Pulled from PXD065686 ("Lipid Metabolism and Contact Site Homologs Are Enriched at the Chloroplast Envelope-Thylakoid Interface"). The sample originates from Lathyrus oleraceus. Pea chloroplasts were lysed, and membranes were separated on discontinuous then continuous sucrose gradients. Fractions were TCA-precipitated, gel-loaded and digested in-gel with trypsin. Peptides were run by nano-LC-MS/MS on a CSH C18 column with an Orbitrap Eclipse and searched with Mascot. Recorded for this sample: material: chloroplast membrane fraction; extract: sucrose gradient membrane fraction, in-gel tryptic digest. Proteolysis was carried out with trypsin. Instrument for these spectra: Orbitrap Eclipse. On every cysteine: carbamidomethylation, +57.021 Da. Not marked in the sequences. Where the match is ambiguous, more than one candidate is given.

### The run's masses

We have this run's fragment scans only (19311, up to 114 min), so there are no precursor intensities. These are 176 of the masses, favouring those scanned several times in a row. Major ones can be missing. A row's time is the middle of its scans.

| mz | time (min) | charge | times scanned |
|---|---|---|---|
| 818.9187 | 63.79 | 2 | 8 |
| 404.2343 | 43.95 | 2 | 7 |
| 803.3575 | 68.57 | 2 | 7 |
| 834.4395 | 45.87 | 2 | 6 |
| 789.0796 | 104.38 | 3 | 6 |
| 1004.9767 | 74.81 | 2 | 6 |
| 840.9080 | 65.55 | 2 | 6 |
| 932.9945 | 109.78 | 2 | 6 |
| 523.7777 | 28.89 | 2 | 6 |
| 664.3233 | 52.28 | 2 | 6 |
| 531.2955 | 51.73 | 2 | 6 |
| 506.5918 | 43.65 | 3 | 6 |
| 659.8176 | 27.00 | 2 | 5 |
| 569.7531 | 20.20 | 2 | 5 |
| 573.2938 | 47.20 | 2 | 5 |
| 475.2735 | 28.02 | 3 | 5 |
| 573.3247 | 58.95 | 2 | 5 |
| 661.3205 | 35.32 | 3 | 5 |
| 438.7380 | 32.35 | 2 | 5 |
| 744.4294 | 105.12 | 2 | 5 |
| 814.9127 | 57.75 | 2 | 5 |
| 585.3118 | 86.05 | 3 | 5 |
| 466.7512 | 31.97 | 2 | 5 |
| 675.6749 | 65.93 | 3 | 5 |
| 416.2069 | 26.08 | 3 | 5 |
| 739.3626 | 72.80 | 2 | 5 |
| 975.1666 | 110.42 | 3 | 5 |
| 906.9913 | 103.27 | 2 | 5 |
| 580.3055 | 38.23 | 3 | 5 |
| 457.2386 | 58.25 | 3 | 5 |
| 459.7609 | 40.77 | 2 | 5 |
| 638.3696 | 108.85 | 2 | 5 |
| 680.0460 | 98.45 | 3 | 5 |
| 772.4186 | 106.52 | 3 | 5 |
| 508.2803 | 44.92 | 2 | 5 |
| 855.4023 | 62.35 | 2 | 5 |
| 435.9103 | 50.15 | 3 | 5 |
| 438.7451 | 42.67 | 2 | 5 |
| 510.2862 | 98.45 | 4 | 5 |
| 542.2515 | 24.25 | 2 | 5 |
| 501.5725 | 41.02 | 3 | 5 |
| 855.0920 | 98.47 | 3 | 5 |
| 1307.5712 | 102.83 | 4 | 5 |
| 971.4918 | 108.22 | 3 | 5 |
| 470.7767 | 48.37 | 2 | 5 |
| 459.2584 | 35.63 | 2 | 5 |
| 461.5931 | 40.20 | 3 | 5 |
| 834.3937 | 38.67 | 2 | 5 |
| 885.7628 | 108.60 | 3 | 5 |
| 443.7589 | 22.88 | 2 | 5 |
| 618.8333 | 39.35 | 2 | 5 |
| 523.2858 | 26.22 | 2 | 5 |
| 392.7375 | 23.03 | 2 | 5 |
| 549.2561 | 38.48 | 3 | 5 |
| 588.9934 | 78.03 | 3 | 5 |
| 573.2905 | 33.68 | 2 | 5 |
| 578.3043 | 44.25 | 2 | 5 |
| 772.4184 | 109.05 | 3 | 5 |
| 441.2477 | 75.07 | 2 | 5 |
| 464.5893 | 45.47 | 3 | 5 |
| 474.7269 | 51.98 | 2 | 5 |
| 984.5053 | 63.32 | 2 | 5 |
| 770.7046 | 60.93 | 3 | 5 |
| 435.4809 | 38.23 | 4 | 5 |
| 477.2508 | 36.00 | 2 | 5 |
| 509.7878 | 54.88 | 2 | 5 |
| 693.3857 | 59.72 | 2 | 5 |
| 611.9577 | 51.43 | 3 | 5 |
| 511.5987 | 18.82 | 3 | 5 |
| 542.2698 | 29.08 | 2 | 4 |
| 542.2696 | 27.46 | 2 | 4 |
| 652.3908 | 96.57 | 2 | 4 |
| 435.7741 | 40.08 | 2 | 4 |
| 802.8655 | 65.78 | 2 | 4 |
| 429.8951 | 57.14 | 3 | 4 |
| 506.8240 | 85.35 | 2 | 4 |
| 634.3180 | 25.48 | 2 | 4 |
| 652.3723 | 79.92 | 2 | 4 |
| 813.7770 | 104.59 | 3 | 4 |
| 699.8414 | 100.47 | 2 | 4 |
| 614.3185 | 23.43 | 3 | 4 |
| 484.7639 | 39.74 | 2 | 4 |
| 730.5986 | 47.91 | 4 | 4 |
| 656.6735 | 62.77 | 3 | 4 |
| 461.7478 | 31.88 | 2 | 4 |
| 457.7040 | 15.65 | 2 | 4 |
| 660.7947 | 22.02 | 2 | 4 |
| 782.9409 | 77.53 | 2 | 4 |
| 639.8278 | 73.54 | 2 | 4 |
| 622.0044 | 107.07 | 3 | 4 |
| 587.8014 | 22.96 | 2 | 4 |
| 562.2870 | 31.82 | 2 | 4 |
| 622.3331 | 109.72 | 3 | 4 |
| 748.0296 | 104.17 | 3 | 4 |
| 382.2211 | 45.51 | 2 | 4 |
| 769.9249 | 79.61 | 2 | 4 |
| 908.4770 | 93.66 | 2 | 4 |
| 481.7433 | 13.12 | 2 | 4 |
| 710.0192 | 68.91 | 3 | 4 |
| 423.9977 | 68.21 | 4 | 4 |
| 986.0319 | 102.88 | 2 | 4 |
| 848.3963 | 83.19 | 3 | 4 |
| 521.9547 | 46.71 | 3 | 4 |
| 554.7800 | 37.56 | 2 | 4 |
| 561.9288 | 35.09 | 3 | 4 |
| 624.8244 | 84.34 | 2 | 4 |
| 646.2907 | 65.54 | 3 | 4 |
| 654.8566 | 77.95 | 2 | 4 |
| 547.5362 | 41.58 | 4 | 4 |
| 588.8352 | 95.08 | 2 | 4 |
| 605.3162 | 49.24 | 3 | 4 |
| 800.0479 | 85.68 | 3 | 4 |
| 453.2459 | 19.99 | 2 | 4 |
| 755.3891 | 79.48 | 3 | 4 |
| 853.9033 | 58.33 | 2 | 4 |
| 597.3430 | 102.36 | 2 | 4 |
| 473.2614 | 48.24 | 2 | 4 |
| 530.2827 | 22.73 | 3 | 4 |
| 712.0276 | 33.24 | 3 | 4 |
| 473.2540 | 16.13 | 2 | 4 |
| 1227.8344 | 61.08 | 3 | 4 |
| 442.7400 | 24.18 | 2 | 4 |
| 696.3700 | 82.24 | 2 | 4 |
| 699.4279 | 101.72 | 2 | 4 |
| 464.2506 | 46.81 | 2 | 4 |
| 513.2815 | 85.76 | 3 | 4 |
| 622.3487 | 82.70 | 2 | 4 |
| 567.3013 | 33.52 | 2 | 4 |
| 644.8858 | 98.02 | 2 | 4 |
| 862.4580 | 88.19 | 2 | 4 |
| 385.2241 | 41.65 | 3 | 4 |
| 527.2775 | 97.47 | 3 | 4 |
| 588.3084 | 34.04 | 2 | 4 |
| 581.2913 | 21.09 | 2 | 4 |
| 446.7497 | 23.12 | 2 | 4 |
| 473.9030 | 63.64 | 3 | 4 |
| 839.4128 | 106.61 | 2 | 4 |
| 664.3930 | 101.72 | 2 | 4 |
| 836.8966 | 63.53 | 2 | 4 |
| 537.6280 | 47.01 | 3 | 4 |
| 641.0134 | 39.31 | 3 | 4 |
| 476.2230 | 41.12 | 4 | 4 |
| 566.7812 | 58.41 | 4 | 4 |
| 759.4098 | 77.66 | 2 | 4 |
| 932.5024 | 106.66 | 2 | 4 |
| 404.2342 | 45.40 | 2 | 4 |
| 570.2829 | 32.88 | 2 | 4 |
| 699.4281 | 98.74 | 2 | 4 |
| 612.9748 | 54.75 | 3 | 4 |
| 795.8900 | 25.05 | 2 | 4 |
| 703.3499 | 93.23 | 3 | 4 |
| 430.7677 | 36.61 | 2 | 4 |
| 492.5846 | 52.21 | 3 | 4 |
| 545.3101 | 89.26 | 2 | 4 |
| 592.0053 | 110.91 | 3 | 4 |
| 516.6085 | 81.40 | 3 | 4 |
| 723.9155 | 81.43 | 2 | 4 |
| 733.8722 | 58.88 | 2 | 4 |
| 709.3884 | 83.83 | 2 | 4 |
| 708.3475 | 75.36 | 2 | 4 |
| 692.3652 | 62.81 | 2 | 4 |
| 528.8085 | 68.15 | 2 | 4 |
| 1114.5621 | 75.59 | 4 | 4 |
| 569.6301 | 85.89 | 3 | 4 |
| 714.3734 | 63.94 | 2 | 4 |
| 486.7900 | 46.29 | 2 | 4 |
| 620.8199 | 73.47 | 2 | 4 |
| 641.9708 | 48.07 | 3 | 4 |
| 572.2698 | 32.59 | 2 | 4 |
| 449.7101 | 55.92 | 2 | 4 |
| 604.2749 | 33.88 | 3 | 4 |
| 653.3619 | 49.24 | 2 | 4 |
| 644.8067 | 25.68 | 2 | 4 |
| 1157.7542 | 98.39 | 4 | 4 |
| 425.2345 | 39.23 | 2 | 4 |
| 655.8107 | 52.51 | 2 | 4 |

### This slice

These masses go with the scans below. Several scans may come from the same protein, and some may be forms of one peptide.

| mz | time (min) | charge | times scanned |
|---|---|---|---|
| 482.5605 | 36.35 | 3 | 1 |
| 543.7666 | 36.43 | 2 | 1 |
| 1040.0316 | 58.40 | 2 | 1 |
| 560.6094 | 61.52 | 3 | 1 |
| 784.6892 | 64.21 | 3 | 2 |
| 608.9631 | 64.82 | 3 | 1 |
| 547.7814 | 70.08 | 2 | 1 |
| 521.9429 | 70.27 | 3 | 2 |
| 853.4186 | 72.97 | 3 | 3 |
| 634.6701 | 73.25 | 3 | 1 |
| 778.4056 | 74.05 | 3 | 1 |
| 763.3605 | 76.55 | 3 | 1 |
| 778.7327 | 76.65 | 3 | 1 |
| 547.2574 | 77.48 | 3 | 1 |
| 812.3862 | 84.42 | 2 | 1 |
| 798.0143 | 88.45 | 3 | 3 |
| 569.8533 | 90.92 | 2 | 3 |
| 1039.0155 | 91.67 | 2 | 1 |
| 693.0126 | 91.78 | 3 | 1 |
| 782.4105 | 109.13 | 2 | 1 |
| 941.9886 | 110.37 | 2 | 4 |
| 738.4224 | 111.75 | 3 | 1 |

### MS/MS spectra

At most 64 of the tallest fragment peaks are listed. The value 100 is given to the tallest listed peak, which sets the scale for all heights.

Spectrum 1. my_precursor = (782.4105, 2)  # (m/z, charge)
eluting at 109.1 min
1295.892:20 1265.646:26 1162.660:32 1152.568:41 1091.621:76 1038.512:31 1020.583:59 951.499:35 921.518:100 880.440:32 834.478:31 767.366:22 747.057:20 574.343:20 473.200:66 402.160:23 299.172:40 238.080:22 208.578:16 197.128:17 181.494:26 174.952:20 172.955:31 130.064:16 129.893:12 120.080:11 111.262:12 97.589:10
Labelled peaks: 767.366 (y6) | 880.440 (y7) | 951.499 (y8) | 1038.512 (y9) | 1152.568 (y10) | 1265.646 (y11) | 299.172 (b3)
Assignment: IGQLNSAIDNIYSR
How sure: 80%

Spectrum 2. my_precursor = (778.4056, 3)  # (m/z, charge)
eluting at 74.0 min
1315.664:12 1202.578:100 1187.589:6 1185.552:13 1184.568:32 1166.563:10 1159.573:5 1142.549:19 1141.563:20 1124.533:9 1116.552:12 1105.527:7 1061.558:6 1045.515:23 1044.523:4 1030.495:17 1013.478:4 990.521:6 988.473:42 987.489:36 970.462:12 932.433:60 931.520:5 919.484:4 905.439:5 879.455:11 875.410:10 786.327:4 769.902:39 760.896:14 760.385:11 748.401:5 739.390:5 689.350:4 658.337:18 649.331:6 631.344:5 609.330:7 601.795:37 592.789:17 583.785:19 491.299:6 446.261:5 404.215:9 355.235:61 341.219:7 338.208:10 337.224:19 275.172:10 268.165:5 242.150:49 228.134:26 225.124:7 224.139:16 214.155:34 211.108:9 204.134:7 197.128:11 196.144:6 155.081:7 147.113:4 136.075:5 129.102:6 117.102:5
Labelled peaks: 147.113 (y1) | 446.261 (y4) | 689.350 (y6) | 760.385 (y7) | 875.410 (y8) | 932.433 (y9) | 1045.515 (y10) | 1116.552 (y11) | 1187.589 (y12) | 228.134 (b2) | 341.219 (b3) | 931.520 (b8) | 609.330 (b11 2+) | 129.102 (y1-H2O) | 211.108 (b2-NH3) | 242.150 (ALG internal) | 136.075 (imm(Y))
Assignment: VQLADKYLSQAALGDANEDAIK
How sure: 99%

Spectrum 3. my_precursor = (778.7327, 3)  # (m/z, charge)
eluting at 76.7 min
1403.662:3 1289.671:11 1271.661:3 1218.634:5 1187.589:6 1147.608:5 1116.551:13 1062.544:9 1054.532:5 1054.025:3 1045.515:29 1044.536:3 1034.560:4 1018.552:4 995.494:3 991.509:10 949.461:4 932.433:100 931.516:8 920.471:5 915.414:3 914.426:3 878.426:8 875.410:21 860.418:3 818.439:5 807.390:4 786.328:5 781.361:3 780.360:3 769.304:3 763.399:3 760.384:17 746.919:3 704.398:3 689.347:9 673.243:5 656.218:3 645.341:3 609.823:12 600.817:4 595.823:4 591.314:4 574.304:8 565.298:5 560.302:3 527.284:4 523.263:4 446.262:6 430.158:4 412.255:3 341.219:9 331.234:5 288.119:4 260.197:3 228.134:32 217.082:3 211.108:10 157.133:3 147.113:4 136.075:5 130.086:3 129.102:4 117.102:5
Labelled peaks: 147.113 (y1) | 260.197 (y2) | 331.234 (y3) | 446.262 (y4) | 689.347 (y6) | 760.384 (y7) | 875.410 (y8) | 932.433 (y9) | 1045.515 (y10) | 523.263 (y10 2+) | 1116.551 (y11) | 1187.589 (y12) | 1403.662 (y14) | 1054.025 (y20 2+) | 228.134 (b2) | 341.219 (b3) | 412.255 (b4) | 527.284 (b5) | 818.439 (b7) | 931.516 (b8) | 1018.552 (b9) | 1147.608 (b10) | 574.304 (b10 2+) | 1218.634 (b11) | 609.823 (b11 2+) | 1289.671 (b12) | 645.341 (b12 2+) | 129.102 (y1-H2O) | 130.086 (y1-NH3) | 914.426 (y9-H2O) | 915.414 (y9-NH3) | 211.108 (b2-NH3) | 565.298 (b10-H2O 2+) | 600.817 (b11-H2O 2+) | 1271.661 (b12-H2O) | 217.082 (SE internal) | 288.119 (SEA internal) | 430.158 (DANE internal) | 136.075 (imm(Y)) | 1054.532 (y20 2+ isotope)
Assignment: VQLADKYLSEAALGDANEDAIK
How sure: 99%

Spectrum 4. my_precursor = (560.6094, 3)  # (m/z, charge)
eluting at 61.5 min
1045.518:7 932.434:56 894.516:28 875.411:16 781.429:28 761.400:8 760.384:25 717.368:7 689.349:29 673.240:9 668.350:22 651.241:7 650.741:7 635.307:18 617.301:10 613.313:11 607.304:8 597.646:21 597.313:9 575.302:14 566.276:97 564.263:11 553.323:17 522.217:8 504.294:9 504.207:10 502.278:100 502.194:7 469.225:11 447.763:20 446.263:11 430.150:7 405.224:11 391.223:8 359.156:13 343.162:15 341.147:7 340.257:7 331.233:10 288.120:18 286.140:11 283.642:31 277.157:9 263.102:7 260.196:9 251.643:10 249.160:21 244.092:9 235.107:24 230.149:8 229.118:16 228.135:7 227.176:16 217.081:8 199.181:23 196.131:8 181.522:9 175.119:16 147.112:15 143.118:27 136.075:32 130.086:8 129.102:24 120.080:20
Against scan 3, this peptide measures about 654.37 Da lighter. Recurring here: scan 3's y2, y3, y4, y6, y7, y8, y9 and y10. Moved by the same mass: that scan's b11 to 564.263 (b5 here), b12 to 635.307 (b6 here).
Labelled peaks: 147.112 (y1) | 260.196 (y2) | 331.233 (y3) | 446.263 (y4) | 575.302 (y5) | 689.349 (y6) | 760.384 (y7) | 875.411 (y8) | 932.434 (y9) | 1045.518 (y10) | 277.157 (b2) | 564.263 (b5) | 635.307 (b6) | 129.102 (y1-H2O) | 130.086 (y1-NH3) | 617.301 (b6-H2O) | 249.160 (a2) | 244.092 (GDA internal) | 286.140 (LGD internal) | 288.120 (SEA internal) | 359.156 (SEAA internal) | 136.075 (imm(Y))
Assignment: YLSEAALGDANEDAIK
How sure: 99%
Apparently also in the isolation window: LLILDHIQR (2+, m/z 560.85): 175.119 (y1) | 227.176 (b2) | 340.257 (b3) | 553.323 (y4) | 668.350 (y5) | 781.429 (y6) | 894.516 (y7)

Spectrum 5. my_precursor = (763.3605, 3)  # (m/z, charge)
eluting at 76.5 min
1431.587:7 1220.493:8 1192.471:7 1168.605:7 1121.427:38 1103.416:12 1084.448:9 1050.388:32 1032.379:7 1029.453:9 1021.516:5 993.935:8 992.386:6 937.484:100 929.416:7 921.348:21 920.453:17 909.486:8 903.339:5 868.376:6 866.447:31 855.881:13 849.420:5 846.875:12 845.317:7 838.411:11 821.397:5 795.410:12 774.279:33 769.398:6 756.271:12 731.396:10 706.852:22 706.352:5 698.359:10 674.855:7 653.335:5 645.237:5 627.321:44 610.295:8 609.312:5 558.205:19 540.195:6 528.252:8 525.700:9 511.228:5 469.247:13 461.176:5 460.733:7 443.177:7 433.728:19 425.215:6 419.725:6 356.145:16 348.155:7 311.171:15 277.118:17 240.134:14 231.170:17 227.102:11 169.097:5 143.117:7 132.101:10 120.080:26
Labelled peaks: 132.101 (y1) | 231.170 (y2) | 528.252 (b5) | 627.321 (b6) | 795.410 (b8) | 866.447 (b9) | 433.728 (b9 2+) | 937.484 (b10) | 469.247 (b10 2+) | 855.881 (b17 2+) | 929.416 (b18 2+) | 993.935 (b19 2+) | 1029.453 (b20 2+) | 511.228 (b5-NH3) | 609.312 (b6-H2O) | 610.295 (b6-NH3) | 849.420 (b9-NH3) | 425.215 (b9-NH3 2+) | 920.453 (b10-NH3) | 460.733 (b10-NH3 2+) | 846.875 (b17-H2O 2+) | 909.486 (a10) | 169.097 (PA internal) | 227.102 (PE internal) | 240.134 (PAA internal) | 277.118 (EF internal) | 311.171 (PAAA internal) | 348.155 (FEA internal) | 356.145 (PEE internal) | 443.177 (PEES internal) | 558.205 (PEESD internal) | 645.237 (PEESDS internal) | 120.080 (imm(F))
Assignment: GNNNKVPAAAPEESDSEFEAVI
How sure: 90%

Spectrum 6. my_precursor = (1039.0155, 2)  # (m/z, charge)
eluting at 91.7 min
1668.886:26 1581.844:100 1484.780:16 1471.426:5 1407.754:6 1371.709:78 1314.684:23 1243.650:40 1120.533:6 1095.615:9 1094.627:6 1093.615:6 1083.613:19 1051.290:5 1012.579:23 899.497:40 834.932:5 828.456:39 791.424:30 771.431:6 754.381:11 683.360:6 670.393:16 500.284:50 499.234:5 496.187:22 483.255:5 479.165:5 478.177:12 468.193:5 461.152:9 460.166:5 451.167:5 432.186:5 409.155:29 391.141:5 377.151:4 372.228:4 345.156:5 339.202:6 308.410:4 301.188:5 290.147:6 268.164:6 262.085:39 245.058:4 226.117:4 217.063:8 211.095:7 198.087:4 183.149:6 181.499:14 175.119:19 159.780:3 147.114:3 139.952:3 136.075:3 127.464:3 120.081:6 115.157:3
Labelled peaks: 175.119 (y1) | 290.147 (y2) | 500.284 (y4) | 670.393 (y6) | 771.431 (y7) | 828.456 (y8) | 899.497 (y9) | 1012.579 (y10) | 1083.613 (y11) | 1243.650 (y12) | 1314.684 (y13) | 1371.709 (y14) | 1484.780 (y15) | 1581.844 (y16) | 791.424 (y16 2+) | 1668.886 (y17) | 834.932 (y17 2+) | 262.085 (b2) | 409.155 (b3) | 496.187 (b4) | 483.255 (y4-NH3) | 198.087 (b2-CH4SO) | 245.058 (b2-NH3) | 345.156 (b3-CH4SO) | 391.141 (b3-H2O) | 432.186 (b4-CH4SO) | 478.177 (b4-H2O) | 479.165 (b4-NH3) | 468.193 (a4) | 268.164 (PLG internal) | 339.202 (PLGA internal) | 499.234 (PLGAC internal) | 120.081 (imm(F))
Assignment: M(+15.99)NFSPLGACALAGTGLPIDR
How sure: 99%

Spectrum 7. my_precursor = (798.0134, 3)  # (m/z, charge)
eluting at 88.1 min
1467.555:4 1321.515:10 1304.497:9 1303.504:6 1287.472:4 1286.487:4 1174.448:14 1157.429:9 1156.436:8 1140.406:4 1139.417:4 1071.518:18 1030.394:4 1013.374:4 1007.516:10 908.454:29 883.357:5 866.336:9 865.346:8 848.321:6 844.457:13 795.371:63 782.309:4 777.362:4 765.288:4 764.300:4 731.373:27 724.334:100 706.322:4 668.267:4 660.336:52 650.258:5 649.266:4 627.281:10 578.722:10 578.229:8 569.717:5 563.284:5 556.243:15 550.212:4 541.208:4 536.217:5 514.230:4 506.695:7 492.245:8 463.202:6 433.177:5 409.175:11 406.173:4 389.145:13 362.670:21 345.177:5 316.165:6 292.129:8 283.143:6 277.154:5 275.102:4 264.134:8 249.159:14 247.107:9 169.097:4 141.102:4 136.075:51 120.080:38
Labelled peaks: 409.175 (y3) | 556.243 (y4) | 627.281 (y5) | 724.334 (y6) | 362.670 (y6 2+) | 795.371 (y7) | 908.454 (y8) | 1071.518 (y9) | 292.129 (b2) | 406.173 (b3) | 668.267 (b5) | 782.309 (b6) | 883.357 (b7) | 1030.394 (b8) | 1174.448 (b10) | 1321.515 (b11) | 345.177 (y3-CH4SO) | 492.245 (y4-CH4SO) | 563.284 (y5-CH4SO) | 660.336 (y6-CH4SO) | 706.322 (y6-H2O) | 731.373 (y7-CH4SO) | 777.362 (y7-H2O) | 844.457 (y8-CH4SO) | 1007.516 (y9-CH4SO) | 275.102 (b2-NH3) | 389.145 (b3-NH3) | 536.217 (b4-NH3) | 650.258 (b5-H2O) | 764.300 (b6-H2O) | 765.288 (b6-NH3) | 865.346 (b7-H2O) | 866.336 (b7-NH3) | 1013.374 (b8-NH3) | 1156.436 (b10-H2O) | 1157.429 (b10-NH3) | 1303.504 (b11-H2O) | 1304.497 (b11-NH3) | 1467.555 (b12-NH3) | 264.134 (a2) | 141.102 (AP-CO internal) | 169.097 (AP internal) | 249.159 (YI-CO internal) | 277.154 (YI internal) | 316.165 (PAF internal) | 463.202 (PAFM(+15.99) internal) | 578.229 (PAFM(+15.99)D internal) | 120.080 (imm(F)) | 136.075 (imm(Y))
Assignment: QYNFDNTM(+15.99)SGFYIAPAFM(+15.99)DK
How sure: 99%

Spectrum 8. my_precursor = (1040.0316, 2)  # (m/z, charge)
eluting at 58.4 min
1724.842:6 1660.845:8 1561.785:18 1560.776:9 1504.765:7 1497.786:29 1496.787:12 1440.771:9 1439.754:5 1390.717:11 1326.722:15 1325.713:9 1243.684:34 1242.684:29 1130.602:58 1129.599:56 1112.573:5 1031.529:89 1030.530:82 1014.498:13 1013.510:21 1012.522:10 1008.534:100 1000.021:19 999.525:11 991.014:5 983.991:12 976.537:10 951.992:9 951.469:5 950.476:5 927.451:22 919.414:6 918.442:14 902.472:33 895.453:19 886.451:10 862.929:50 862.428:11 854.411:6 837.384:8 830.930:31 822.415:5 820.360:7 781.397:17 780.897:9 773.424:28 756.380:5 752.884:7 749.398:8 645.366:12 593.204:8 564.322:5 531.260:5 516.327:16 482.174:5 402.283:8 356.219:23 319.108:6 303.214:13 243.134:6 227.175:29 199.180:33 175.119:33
Labelled peaks: 175.119 (y1) | 303.214 (y2) | 402.283 (y3) | 516.327 (y4) | 645.366 (y5) | 773.424 (y6) | 902.472 (y7) | 1030.530 (y8) | 1129.599 (y9) | 1242.684 (y10) | 1560.776 (y13) | 780.897 (y13 2+) | 862.428 (y14 2+) | 227.175 (b2) | 356.219 (b3) | 837.384 (b7) | 950.476 (b8) | 1012.522 (y8-H2O) | 1013.510 (y8-NH3) | 1112.573 (y9-NH3) | 1325.713 (y11-CH4SO) | 1439.754 (y12-CH4SO) | 1496.787 (y13-CH4SO) | 918.442 (y15-NH3 2+) | 820.360 (b7-NH3) | 199.180 (a2) | 1031.529 (parent-NH3 2+) | 243.134 (LE internal) | 319.108 (GNM(+15.99) internal) | 482.174 (YGNM(+15.99) internal) | 781.397 (y13 2+ isotope) | 1130.602 (y9 isotope) | 1243.684 (y10 isotope)
Assignment: LLEYGNM(+15.99)LVQEQENVKR
How sure: 99%

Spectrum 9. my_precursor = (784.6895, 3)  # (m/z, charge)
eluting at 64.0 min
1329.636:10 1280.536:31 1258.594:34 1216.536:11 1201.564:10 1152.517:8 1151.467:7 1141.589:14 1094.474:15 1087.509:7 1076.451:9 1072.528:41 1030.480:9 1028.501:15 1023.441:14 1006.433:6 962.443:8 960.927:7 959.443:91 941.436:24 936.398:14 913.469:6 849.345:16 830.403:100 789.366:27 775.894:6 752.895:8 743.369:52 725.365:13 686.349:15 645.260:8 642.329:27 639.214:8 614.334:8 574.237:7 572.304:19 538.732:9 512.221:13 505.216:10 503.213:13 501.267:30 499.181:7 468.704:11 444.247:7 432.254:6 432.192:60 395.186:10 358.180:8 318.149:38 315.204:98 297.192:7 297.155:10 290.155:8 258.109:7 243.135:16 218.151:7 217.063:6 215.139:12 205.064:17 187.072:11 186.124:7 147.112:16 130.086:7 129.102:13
Labelled peaks: 147.112 (y1) | 218.151 (y2) | 315.204 (y3) | 444.247 (y4) | 501.267 (y5) | 572.304 (y6) | 686.349 (y7) | 743.369 (y8) | 830.403 (y9) | 959.443 (y10) | 1072.528 (y11) | 1201.564 (y12) | 1258.594 (y13) | 1329.636 (y14) | 205.064 (b2) | 318.149 (b3) | 432.192 (b4) | 642.329 (b6) | 936.398 (b8) | 1023.441 (b9) | 1094.474 (b10) | 1280.536 (b12) | 129.102 (y1-H2O) | 130.086 (y1-NH3) | 297.192 (y3-H2O) | 725.365 (y8-H2O) | 941.436 (y10-H2O) | 512.221 (b5-NH3) | 1076.451 (b10-H2O) | 1216.536 (b12-CH4SO) | 290.155 (a3) | 614.334 (a6) | 187.072 (GE internal) | 215.139 (EL-CO internal) | 243.135 (EL internal) | 258.109 (AGE internal) | 505.216 (PIMM(+31.99) internal)
Assignment: M(+15.99)GINPIMM(+31.99)SAGELESGNAGEPAK
How sure: 60%
Also possible: M(+15.99)GINPIM(+31.99)MSAGELESGNAGEPAK (confidence 30%)
The site of the modification is ambiguous.

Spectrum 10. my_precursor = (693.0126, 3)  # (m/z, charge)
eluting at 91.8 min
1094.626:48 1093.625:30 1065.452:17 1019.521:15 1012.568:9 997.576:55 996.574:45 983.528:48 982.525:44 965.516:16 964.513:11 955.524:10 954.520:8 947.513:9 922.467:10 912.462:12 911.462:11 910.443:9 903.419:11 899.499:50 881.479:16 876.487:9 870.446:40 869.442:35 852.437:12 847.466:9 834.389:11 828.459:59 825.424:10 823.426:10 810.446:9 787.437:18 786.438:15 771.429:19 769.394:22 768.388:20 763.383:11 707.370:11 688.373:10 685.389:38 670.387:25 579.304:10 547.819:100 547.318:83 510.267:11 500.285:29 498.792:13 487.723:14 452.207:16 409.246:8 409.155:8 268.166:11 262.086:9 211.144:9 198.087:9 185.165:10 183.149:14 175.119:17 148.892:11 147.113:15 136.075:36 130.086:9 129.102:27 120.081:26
The same neutral mass as scan 6, in a different charge state and at about the same time. Shared peaks include scan 6's b3, y1, y4, y6, y7, y8, y9 and y10.
Labelled peaks: 175.119 (y1) | 500.285 (y4) | 670.387 (y6) | 771.429 (y7) | 828.459 (y8) | 899.499 (y9) | 1012.568 (y10) | 262.086 (b2) | 409.155 (b3) | 834.389 (b8) | 1065.452 (b10) | 810.446 (y8-H2O) | 881.479 (y9-H2O) | 198.087 (b2-CH4SO) | 268.166 (PLG internal) | 120.081 (imm(F))
Assignment: M(+15.99)NFSPLGACALAGTGLPIDR
How sure: 99%
Apparently also in the isolation window: KFETLSYLPPLTPEQLAK (3+, m/z 692.39): 147.113 (y1) | 685.389 (y6) | 786.438 (y7) | 869.442 (b7) | 982.525 (b8) | 996.574 (y9) | 1093.625 (y10)

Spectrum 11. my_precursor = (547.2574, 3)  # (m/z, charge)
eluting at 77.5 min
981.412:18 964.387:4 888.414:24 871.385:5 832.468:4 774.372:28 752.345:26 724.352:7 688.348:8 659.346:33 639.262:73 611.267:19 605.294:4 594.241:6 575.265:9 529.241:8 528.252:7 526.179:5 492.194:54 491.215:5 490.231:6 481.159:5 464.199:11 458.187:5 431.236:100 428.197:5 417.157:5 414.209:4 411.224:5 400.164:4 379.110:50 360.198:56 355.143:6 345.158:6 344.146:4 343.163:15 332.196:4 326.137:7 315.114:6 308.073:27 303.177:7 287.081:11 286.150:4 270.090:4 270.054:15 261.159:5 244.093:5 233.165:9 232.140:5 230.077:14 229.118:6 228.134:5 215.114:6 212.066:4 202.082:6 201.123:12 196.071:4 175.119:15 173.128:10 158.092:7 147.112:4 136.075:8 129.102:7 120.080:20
Labelled peaks: 175.119 (y1) | 232.140 (y2) | 303.177 (y3) | 360.198 (y4) | 431.236 (y5) | 659.346 (y7) | 774.372 (y8) | 888.414 (y9) | 308.073 (b2) | 379.110 (b3) | 492.194 (b4) | 639.262 (b5) | 752.345 (b6) | 981.412 (b8) | 158.092 (y1-NH3) | 215.114 (y2-NH3) | 286.150 (y3-NH3) | 414.209 (y5-NH3) | 528.252 (y6-H2O) | 529.241 (y6-NH3) | 871.385 (y9-NH3) | 315.114 (b3-CH4SO) | 428.197 (b4-CH4SO) | 575.265 (b5-CH4SO) | 688.348 (b6-CH4SO) | 964.387 (b8-NH3) | 464.199 (a4) | 611.267 (a5) | 724.352 (a6) | 201.123 (DL-CO internal) | 202.082 (ND-CO internal) | 228.134 (IN internal) | 229.118 (DL internal) | 230.077 (ND internal) | 233.165 (LF-CO internal) | 244.093 (DAG internal) | 261.159 (LF internal) | 332.196 (ALF internal) | 343.163 (IND internal) | 344.146 (DLD internal) | 345.158 (CAL internal) | 458.187 (NDLD internal) | 490.231 (FIND internal) | 120.080 (imm(F))
Assignment: M(+15.99)CALFINDLDAGAGR
How sure: 99%

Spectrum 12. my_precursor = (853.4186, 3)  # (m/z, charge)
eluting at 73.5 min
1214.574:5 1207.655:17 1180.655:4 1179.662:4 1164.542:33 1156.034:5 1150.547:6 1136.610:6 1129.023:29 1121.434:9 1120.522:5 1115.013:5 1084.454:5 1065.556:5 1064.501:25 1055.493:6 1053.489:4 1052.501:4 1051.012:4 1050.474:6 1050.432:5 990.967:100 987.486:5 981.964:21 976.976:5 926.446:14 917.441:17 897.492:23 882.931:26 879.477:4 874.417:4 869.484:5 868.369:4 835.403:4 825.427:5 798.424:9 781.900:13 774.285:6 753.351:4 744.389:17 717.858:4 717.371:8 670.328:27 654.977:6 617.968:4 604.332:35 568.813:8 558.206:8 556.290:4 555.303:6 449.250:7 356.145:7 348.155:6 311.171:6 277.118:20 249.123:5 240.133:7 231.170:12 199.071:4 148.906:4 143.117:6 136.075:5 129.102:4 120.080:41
Relative to scan 5, the neutral mass is about 270.17 Da heavier. The peaks in common include scan 5's y2. Shifted by that mass, divided by the ion's charge: scan 5's b5 to 798.424 (b7 here), b6 to 897.492 (b8 here), b9 to 1136.610 (b11 here), b9 2+ to 568.813 (b11 2+ here), b10 to 1207.655 (b12 here).
Labelled peaks: 231.170 (y2) | 555.303 (b5) | 670.328 (b6) | 798.424 (b7) | 897.492 (b8) | 449.250 (b8 2+) | 1136.610 (b11) | 568.813 (b11 2+) | 1207.655 (b12) | 604.332 (b12 2+) | 781.900 (b15 2+) | 882.931 (b17 2+) | 926.446 (b18 2+) | 990.967 (b19 2+) | 1064.501 (b20 2+) | 1129.023 (b21 2+) | 1164.542 (b22 2+) | 1214.574 (y23-NH3 2+) | 879.477 (b8-H2O) | 874.417 (b17-NH3 2+) | 917.441 (b18-H2O 2+) | 981.964 (b19-H2O 2+) | 1055.493 (b20-H2O 2+) | 1156.034 (b22-NH3 2+) | 1179.662 (a12) | 240.133 (PAA internal) | 249.123 (EF-CO internal) | 277.118 (EF internal) | 311.171 (PAAA internal) | 348.155 (FEA internal) | 356.145 (PEE internal) | 558.206 (PEESD internal) | 120.080 (imm(F)) | 1180.655 (a12 isotope)
Assignment: LRGNNN(+0.98)KVPAAAPEESDSEFEAVI
How sure: 50%
Also possible: LRGNN(+0.98)NKVPAAAPEESDSEFEAVI (confidence 25%); LRGN(+0.98)NNKVPAAAPEESDSEFEAVI (confidence 20%)
The site of the modification is ambiguous.

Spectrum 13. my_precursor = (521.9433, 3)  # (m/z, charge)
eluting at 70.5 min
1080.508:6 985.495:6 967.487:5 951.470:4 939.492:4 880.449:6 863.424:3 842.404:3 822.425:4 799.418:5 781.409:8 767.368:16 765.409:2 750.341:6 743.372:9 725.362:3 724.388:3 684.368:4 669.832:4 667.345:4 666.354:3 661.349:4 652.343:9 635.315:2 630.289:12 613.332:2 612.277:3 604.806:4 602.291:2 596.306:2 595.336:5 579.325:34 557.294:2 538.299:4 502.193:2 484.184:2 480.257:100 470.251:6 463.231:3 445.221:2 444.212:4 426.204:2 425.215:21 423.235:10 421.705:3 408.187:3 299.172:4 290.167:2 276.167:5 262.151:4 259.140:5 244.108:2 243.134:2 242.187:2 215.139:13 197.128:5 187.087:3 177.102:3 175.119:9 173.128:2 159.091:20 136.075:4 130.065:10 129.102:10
Labelled peaks: 175.119 (y1) | 262.151 (y2) | 425.215 (y3) | 538.299 (y4) | 652.343 (y5) | 767.368 (y6) | 880.449 (y7) | 299.172 (b3) | 613.332 (b6) | 684.368 (b7) | 408.187 (y3-NH3) | 635.315 (y5-NH3) | 750.341 (y6-NH3) | 863.424 (y7-NH3) | 596.306 (b6-NH3) | 666.354 (b7-H2O) | 667.345 (b7-NH3) | 136.075 (imm(Y))
Assignment: IGQLNSAIDNIYSR
How sure: 85%
Apparently also in the isolation window: EILKEEGWVGFTR (3+, m/z 521.94): 243.134 (b2) | 276.167 (y2) | 423.235 (y3) | 480.257 (y4) | 579.325 (y5) | 765.409 (y6) | 799.418 (b7) | 822.425 (y7) | 951.470 (y8) | 985.495 (b8) | 1080.508 (y9)

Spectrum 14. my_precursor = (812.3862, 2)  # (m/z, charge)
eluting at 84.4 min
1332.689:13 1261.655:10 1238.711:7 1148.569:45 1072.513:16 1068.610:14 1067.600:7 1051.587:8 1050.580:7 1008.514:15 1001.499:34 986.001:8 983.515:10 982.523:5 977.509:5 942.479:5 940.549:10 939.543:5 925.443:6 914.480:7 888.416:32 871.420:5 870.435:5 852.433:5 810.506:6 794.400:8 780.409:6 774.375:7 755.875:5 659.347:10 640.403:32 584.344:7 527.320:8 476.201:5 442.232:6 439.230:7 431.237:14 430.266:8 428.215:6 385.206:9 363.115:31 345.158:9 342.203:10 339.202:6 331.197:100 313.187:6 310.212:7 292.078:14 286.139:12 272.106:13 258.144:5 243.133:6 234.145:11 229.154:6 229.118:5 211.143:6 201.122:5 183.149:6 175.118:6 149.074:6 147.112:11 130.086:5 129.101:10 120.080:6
Relative to scan 11, this peptide measures about 15.99 Da lighter. Shared peaks include scan 11's y1, y5, y7, y8 and y9. Moved by the same mass: that scan's b2 to 292.078, b3 to 363.115, b4 to 476.201.
Labelled peaks: 175.118 (y1) | 431.237 (y5) | 659.347 (y7) | 774.375 (y8) | 888.416 (y9) | 1001.499 (y10) | 1148.569 (y11) | 1261.655 (y12) | 1332.689 (y13) | 292.078 (b2) | 363.115 (b3) | 476.201 (b4) | 345.158 (CAL internal) | 120.080 (imm(F))
Assignment: MCALFINDLDAGAGR
How sure: 99%
Apparently also in the isolation window: LGVDGIQEGIPLVPSK (2+, m/z 811.46): 147.112 (y1) | 234.145 (y2) | 331.197 (y3) | 385.206 (b4) | 430.266 (y4) | 442.232 (b5) | 640.403 (y6) | 810.506 (y8) | 982.523 (b10)

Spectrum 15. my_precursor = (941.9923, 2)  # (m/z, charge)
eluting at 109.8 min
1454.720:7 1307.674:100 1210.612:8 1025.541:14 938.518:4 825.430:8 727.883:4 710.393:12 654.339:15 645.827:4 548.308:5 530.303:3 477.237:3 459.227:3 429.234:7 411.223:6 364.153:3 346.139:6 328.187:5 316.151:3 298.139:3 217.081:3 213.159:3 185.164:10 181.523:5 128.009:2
Labelled peaks: 710.393 (y6) | 825.430 (y7) | 938.518 (y8) | 1025.541 (y9) | 1210.612 (y11) | 1307.674 (y12) | 654.339 (y12 2+) | 1454.720 (y13) | 727.883 (y13 2+) | 213.159 (b2) | 328.187 (b3) | 429.234 (b4) | 645.827 (y12-NH3 2+) | 411.223 (b4-H2O) | 185.164 (a2) | 217.081 (DT internal) | 298.139 (VDT-H2O internal) | 316.151 (VDT internal) | 346.139 (DTF-H2O internal) | 364.153 (DTF internal)
Assignment: LVDTFPGQSIDFFGALR
How sure: 50%
Also possible: IVDTFPGQSIDFFGALR (confidence 50%)
Leucine and isoleucine cannot be told apart here.

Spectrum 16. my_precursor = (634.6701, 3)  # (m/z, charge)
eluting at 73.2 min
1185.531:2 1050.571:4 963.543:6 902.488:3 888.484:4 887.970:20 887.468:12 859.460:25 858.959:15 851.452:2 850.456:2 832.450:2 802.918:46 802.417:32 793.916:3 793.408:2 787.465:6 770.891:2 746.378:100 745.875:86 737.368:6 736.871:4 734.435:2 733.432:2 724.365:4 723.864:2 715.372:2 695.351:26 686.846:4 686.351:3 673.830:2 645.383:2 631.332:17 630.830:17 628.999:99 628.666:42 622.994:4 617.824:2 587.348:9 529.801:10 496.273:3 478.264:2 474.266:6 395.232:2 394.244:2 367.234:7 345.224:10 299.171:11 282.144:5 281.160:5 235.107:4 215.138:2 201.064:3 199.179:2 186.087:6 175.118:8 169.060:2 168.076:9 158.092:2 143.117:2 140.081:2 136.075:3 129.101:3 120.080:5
Labelled peaks: 175.118 (y1) | 345.224 (y3) | 474.266 (y4) | 587.348 (y5) | 787.465 (y7) | 902.488 (y8) | 529.801 (y9 2+) | 630.830 (y11 2+) | 695.351 (y12 2+) | 745.875 (y13 2+) | 802.417 (y14 2+) | 858.959 (y15 2+) | 887.468 (y16 2+) | 186.087 (b2) | 299.171 (b3) | 686.351 (y12-H2O 2+) | 736.871 (y13-H2O 2+) | 737.368 (y13-NH3 2+) | 793.408 (y14-H2O 2+) | 168.076 (b2-H2O) | 169.060 (b2-NH3) | 281.160 (b3-H2O) | 282.144 (b3-NH3) | 395.232 (b4-NH3) | 496.273 (b5-NH3) | 1185.531 (b11-NH3) | 158.092 (a2) | 628.666 (parent-H2O 3+) | 215.138 (IT internal) | 631.332 (y11 2+ isotope) | 686.846 (y12-H2O 2+ isotope) | 746.378 (y13 2+ isotope) | 793.916 (y14-H2O 2+ isotope) | 802.918 (y14 2+ isotope) | 859.460 (y15 2+ isotope) | 887.970 (y16 2+ isotope)
Assignment: QGLITESDRDSIIEGLR
How sure: 99%

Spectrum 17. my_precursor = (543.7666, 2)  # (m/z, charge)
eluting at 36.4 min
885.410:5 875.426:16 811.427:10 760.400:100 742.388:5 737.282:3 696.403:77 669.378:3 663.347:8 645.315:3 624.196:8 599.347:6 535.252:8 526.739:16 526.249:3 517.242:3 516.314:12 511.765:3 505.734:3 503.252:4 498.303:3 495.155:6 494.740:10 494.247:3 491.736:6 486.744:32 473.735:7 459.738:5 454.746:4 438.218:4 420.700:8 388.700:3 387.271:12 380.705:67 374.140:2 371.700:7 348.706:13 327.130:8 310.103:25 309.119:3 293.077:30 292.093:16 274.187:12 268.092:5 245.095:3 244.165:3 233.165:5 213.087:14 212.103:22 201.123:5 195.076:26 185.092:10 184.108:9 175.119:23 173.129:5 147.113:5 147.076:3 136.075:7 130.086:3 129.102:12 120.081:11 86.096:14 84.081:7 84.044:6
Labelled peaks: 175.119 (y1) | 274.187 (y2) | 387.271 (y3) | 516.314 (y4) | 663.347 (y5) | 760.400 (y6) | 380.705 (y6 2+) | 875.426 (y7) | 438.218 (y7 2+) | 486.744 (y8 2+) | 212.103 (b2) | 327.130 (b3) | 498.303 (y4-H2O) | 599.347 (y5-CH4SO) | 696.403 (y6-CH4SO) | 742.388 (y6-H2O) | 348.706 (y6-CH4SO 2+) | 371.700 (y6-H2O 2+) | 811.427 (y7-CH4SO) | 454.746 (y8-CH4SO 2+) | 195.076 (b2-NH3) | 309.119 (b3-H2O) | 310.103 (b3-NH3) | 184.108 (a2) | 511.765 (parent-CH4SO 2+) | 535.252 (parent-NH3 2+) | 185.092 (PD-CO internal) | 213.087 (PD internal) | 245.095 (PM(+15.99) internal) | 374.140 (PM(+15.99)E internal) | 84.044 (imm(E-H2O)) | 86.096 (imm(L/I))
Assignment: NPDPM(+15.99)ELVR
How sure: 99%

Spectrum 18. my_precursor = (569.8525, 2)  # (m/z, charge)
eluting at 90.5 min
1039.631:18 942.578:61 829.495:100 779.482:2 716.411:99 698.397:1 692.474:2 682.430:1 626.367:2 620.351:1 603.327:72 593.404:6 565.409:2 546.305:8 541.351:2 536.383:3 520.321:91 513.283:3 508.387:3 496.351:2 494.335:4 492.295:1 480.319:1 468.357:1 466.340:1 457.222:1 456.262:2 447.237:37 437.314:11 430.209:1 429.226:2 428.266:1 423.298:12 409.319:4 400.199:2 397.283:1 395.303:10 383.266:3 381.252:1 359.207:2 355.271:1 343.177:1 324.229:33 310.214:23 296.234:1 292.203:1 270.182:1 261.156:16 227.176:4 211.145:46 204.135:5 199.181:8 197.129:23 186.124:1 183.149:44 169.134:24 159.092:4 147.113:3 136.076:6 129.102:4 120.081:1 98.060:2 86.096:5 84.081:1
Labelled peaks: 147.113 (y1) | 204.135 (y2) | 261.156 (y3) | 447.237 (y4) | 546.305 (y5) | 603.327 (y6) | 716.411 (y7) | 829.495 (y8) | 942.578 (y9) | 1039.631 (y10) | 520.321 (y10 2+) | 197.129 (b2) | 310.214 (b3) | 423.298 (b4) | 536.383 (b5) | 593.404 (b6) | 692.474 (b7) | 129.102 (y1-H2O) | 186.124 (y2-H2O) | 429.226 (y4-H2O) | 430.209 (y4-NH3) | 292.203 (b3-H2O) | 169.134 (a2) | 395.303 (a4) | 508.387 (a5) | 565.409 (a6) | 183.149 (PL-CO internal) | 199.181 (LI-CO internal) | 211.145 (PL internal) | 227.176 (LI internal) | 270.182 (LGV internal) | 324.229 (PLI internal) | 343.177 (GVW internal) | 383.266 (ILGV internal) | 397.283 (LILG internal) | 400.199 (GVWG internal) | 437.314 (PLIL internal) | 456.262 (LGVW internal) | 494.335 (PLILG internal) | 84.081 (imm(K-NH3)) | 86.096 (imm(L/I)) | 159.092 (imm(W))
Assignment: VPLILGVWGGK
How sure: 99%

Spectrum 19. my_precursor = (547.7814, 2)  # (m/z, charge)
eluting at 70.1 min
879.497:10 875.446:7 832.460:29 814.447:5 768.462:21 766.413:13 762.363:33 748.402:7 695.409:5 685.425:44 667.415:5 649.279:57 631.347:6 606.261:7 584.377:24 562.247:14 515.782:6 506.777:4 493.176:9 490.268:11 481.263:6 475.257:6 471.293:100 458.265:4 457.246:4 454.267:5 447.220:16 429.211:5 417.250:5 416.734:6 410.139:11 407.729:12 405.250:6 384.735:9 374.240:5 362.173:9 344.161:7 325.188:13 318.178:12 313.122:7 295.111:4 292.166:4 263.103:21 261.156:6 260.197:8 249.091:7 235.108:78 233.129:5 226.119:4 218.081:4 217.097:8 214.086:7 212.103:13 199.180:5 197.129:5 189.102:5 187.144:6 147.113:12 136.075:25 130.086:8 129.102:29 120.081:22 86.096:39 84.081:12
Labelled peaks: 147.113 (y1) | 260.197 (y2) | 374.240 (y3) | 471.293 (y4) | 584.377 (y5) | 685.425 (y6) | 832.460 (y7) | 416.734 (y7 2+) | 490.268 (y8 2+) | 263.103 (b2) | 410.139 (b3) | 129.102 (y1-H2O) | 130.086 (y1-NH3) | 454.267 (y4-NH3) | 667.415 (y6-H2O) | 768.462 (y7-CH4SO) | 814.447 (y7-H2O) | 384.735 (y7-CH4SO 2+) | 407.729 (y7-H2O 2+) | 458.265 (y8-CH4SO 2+) | 481.263 (y8-H2O 2+) | 493.176 (b4-H2O) | 606.261 (b5-H2O) | 235.108 (a2) | 515.782 (parent-CH4SO 2+) | 212.103 (PN internal) | 249.091 (M(+15.99)T internal) | 295.111 (FM(+15.99) internal) | 325.188 (LPN internal) | 344.161 (M(+15.99)TL-H2O internal) | 362.173 (M(+15.99)TL internal) | 84.081 (imm(K-NH3)) | 86.096 (imm(L/I)) | 120.081 (imm(F))
Assignment: N(+0.98)FM(+15.99)TLPNIK
How sure: 99%

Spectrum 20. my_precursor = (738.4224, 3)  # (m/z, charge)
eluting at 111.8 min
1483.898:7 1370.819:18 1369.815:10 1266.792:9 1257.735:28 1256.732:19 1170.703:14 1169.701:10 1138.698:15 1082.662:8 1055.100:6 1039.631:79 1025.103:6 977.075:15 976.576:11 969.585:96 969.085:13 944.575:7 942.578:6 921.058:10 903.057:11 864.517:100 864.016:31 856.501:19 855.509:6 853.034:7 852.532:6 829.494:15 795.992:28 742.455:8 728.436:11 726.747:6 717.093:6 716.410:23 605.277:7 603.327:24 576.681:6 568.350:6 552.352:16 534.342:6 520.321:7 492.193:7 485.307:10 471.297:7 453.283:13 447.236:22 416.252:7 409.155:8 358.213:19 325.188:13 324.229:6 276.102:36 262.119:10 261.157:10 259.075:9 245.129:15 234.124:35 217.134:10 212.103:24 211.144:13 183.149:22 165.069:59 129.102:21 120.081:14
Against scan 18, this peptide measures about 1074.55 Da heavier. Recurring here: scan 18's y3, y4, y6, y7, y8, y9, y10 and y10 2+.
Labelled peaks: 261.157 (y3) | 447.236 (y4) | 603.327 (y6) | 716.410 (y7) | 829.494 (y8) | 942.578 (y9) | 1039.631 (y10) | 520.321 (y10 2+) | 1138.698 (y11) | 1266.792 (y12) | 795.992 (y15 2+) | 852.532 (y16 2+) | 903.057 (y17 2+) | 976.576 (y18 2+) | 262.119 (b2) | 409.155 (b3) | 129.102 (y1-H2O) | 944.575 (y18-CH4SO 2+) | 492.193 (b4-H2O) | 605.277 (b5-H2O) | 234.124 (a2) | 717.093 (parent-CH4SO 3+) | 324.229 (PLI internal) | 325.188 (LPN internal) | 453.283 (PNIK internal) | 552.352 (PNIKV internal) | 120.081 (imm(F)) | 853.034 (y16 2+ isotope) | 977.075 (y18 2+ isotope)
Assignment: NFM(+15.99)TLPNIKVPLILGVWGGK
How sure: 99%

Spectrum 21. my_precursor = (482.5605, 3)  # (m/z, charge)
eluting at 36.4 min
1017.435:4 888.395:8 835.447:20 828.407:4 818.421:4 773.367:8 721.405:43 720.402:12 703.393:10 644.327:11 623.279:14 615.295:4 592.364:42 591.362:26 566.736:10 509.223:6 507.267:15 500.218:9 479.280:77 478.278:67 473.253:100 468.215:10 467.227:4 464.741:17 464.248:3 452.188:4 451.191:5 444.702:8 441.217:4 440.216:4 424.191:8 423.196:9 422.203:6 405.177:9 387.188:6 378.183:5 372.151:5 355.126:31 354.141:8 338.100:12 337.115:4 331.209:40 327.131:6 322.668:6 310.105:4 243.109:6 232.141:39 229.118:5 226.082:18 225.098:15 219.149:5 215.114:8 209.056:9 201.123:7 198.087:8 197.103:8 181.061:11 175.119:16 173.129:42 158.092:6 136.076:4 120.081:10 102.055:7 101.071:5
Labelled peaks: 175.119 (y1) | 507.267 (y4) | 644.327 (y5) | 322.668 (y5 2+) | 773.367 (y6) | 387.188 (y6 2+) | 888.395 (y7) | 444.702 (y7 2+) | 1017.435 (y8) | 509.223 (y8 2+) | 566.736 (y9 2+) | 623.279 (y10 2+) | 201.123 (b2) | 158.092 (y1-NH3) | 378.183 (y6-H2O 2+) | 500.218 (y8-H2O 2+) | 173.129 (a2) | 101.071 (imm(Q)) | 102.055 (imm(E)) | 120.081 (imm(F))
Assignment: TVLDEN(+0.98)EHGFQR
How sure: 99%

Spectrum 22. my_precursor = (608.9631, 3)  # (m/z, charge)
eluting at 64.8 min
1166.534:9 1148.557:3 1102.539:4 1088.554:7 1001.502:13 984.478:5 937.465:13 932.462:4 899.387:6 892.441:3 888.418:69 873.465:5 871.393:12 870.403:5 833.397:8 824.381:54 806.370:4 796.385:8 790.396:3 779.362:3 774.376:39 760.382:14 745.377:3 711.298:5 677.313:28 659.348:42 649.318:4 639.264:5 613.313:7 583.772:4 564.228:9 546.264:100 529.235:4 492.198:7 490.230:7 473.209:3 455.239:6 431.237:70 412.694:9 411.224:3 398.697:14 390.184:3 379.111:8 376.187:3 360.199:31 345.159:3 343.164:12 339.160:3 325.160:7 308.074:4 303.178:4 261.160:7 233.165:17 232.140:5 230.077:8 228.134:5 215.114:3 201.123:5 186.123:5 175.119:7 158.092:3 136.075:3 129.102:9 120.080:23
Compared with scan 11, this peptide measures about 185.12 Da heavier. The peaks in common include scan 11's y1, y2, y3, y4, y5, y7, y8 and y9. Moved by the same mass: scan 11's b3 to 564.228 (b5 here), b4 to 677.313 (b6 here), b5 to 824.381 (b7 here), b6 to 937.465 (b8 here), b8 to 1166.534 (b10 here).
Labelled peaks: 175.119 (y1) | 232.140 (y2) | 303.178 (y3) | 360.199 (y4) | 431.237 (y5) | 546.264 (y6) | 659.348 (y7) | 774.376 (y8) | 888.418 (y9) | 1001.502 (y10) | 186.123 (b2) | 564.228 (b5) | 677.313 (b6) | 339.160 (b6 2+) | 824.381 (b7) | 412.694 (b7 2+) | 937.465 (b8) | 1166.534 (b10) | 583.772 (b10 2+) | 158.092 (y1-NH3) | 215.114 (y2-NH3) | 529.235 (y6-NH3) | 870.403 (y9-H2O) | 871.393 (y9-NH3) | 984.478 (y10-NH3) | 613.313 (b6-CH4SO) | 760.382 (b7-CH4SO) | 806.370 (b7-H2O) | 873.465 (b8-CH4SO) | 1102.539 (b10-CH4SO) | 649.318 (a6) | 796.385 (a7) | 228.134 (IN internal) | 230.077 (ND internal) | 233.165 (LF-CO internal) | 261.160 (LF internal) | 308.074 (M(+15.99)C internal) | 343.164 (IND internal) | 345.159 (CAL internal) | 379.111 (M(+15.99)CA internal) | 490.230 (FIND internal) | 492.198 (M(+15.99)CAL internal) | 120.080 (imm(F))
Assignment: GKM(+15.99)CALFINDLDAGAGR
How sure: 99%

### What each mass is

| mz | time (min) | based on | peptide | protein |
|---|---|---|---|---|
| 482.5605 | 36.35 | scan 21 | TVLDEN(+0.98)EHGFQR | Uncharacterized protein (A0A9D5AKI6) |
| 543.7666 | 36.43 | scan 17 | NPDPM(+15.99)ELVR | argininosuccinate lyase (A0A9D5AG87) |
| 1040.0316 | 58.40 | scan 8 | LLEYGNM(+15.99)LVQEQENVKR | Ribulose bisphosphate carboxylase/oxygenase activase, chloroplastic (A0A9D5AH20) |
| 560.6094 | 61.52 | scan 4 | YLSEAALGDANEDAIK | Ribulose bisphosphate carboxylase/oxygenase activase, chloroplastic (A0A9D5AH20) |
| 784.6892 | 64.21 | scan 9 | M(+15.99)GINPIMM(+31.99)SAGELESGNAGEPAK (site uncertain) | Ribulose bisphosphate carboxylase/oxygenase activase, chloroplastic (A0A9D5AH20) |
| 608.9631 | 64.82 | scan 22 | GKM(+15.99)CALFINDLDAGAGR | Ribulose bisphosphate carboxylase/oxygenase activase, chloroplastic (A0A9D5AH20) |
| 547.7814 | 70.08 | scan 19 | N(+0.98)FM(+15.99)TLPNIK | Ribulose bisphosphate carboxylase/oxygenase activase, chloroplastic (A0A9D5AH20) |
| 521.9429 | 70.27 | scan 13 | IGQLNSAIDNIYSR | Uncharacterized protein (A0A9D5B7S8) |
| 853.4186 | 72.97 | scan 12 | LRGNNN(+0.98)KVPAAAPEESDSEFEAVI (site uncertain) | Uncharacterized protein (A0A9D5AKI6) |
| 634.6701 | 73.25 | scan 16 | QGLITESDRDSIIEGLR | argininosuccinate lyase (A0A9D5AG87) |
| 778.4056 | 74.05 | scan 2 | VQLADKYLSQAALGDANEDAIK | a variant or close relative of Ribulose bisphosphate carboxylase/oxygenase activase, chloroplastic (A0A9D5AH20) |
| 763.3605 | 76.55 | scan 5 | GNNNKVPAAAPEESDSEFEAVI | Uncharacterized protein (A0A9D5AKI6) |
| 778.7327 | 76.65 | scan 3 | VQLADKYLSEAALGDANEDAIK | Ribulose bisphosphate carboxylase/oxygenase activase, chloroplastic (A0A9D5AH20) |
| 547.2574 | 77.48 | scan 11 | M(+15.99)CALFINDLDAGAGR | Ribulose bisphosphate carboxylase/oxygenase activase, chloroplastic (A0A9D5AH20) |
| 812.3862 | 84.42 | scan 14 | MCALFINDLDAGAGR | Ribulose bisphosphate carboxylase/oxygenase activase, chloroplastic (A0A9D5AH20) |
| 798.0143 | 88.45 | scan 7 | QYNFDNTM(+15.99)SGFYIAPAFM(+15.99)DK | Ribulose bisphosphate carboxylase/oxygenase activase, chloroplastic (A0A9D5AH20) |
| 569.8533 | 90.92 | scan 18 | VPLILGVWGGK | Ribulose bisphosphate carboxylase/oxygenase activase, chloroplastic (A0A9D5AH20) |
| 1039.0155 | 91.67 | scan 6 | M(+15.99)NFSPLGACALAGTGLPIDR | argininosuccinate lyase (A0A9D5AG87) |
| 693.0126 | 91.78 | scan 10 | M(+15.99)NFSPLGACALAGTGLPIDR | argininosuccinate lyase (A0A9D5AG87) |
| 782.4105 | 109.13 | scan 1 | IGQLNSAIDNIYSR (uncertain) | Uncharacterized protein (A0A9D5B7S8), if the peptide is right |
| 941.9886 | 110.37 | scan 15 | LVDTFPGQSIDFFGALR (I or L uncertain) | Ribulose bisphosphate carboxylase/oxygenase activase, chloroplastic (A0A9D5AH20) |
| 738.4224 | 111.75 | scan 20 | NFM(+15.99)TLPNIKVPLILGVWGGK | Ribulose bisphosphate carboxylase/oxygenase activase, chloroplastic (A0A9D5AH20) |

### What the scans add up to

- Scans 2, 3, 4, 7, 8, 9, 11, 14, 15, 18, 19, 20 and 22: 12 peptides of Ribulose bisphosphate carboxylase/oxygenase activase, chloroplastic (KIW84_053606, A0A9D5AH20) or of its close relatives.
- Scans 5, 12 and 21: 3 peptides of Uncharacterized protein (KIW84_040770, A0A9D5AKI6). These scans cover residues 85-96 and 133-156 of its 156 residues.
- Scans 6, 10, 16 and 17: 3 peptides of argininosuccinate lyase (KIW84_051596, A0A9D5AG87). These scans cover residues 122-138, 264-283 and 359-367 of its 533 residues.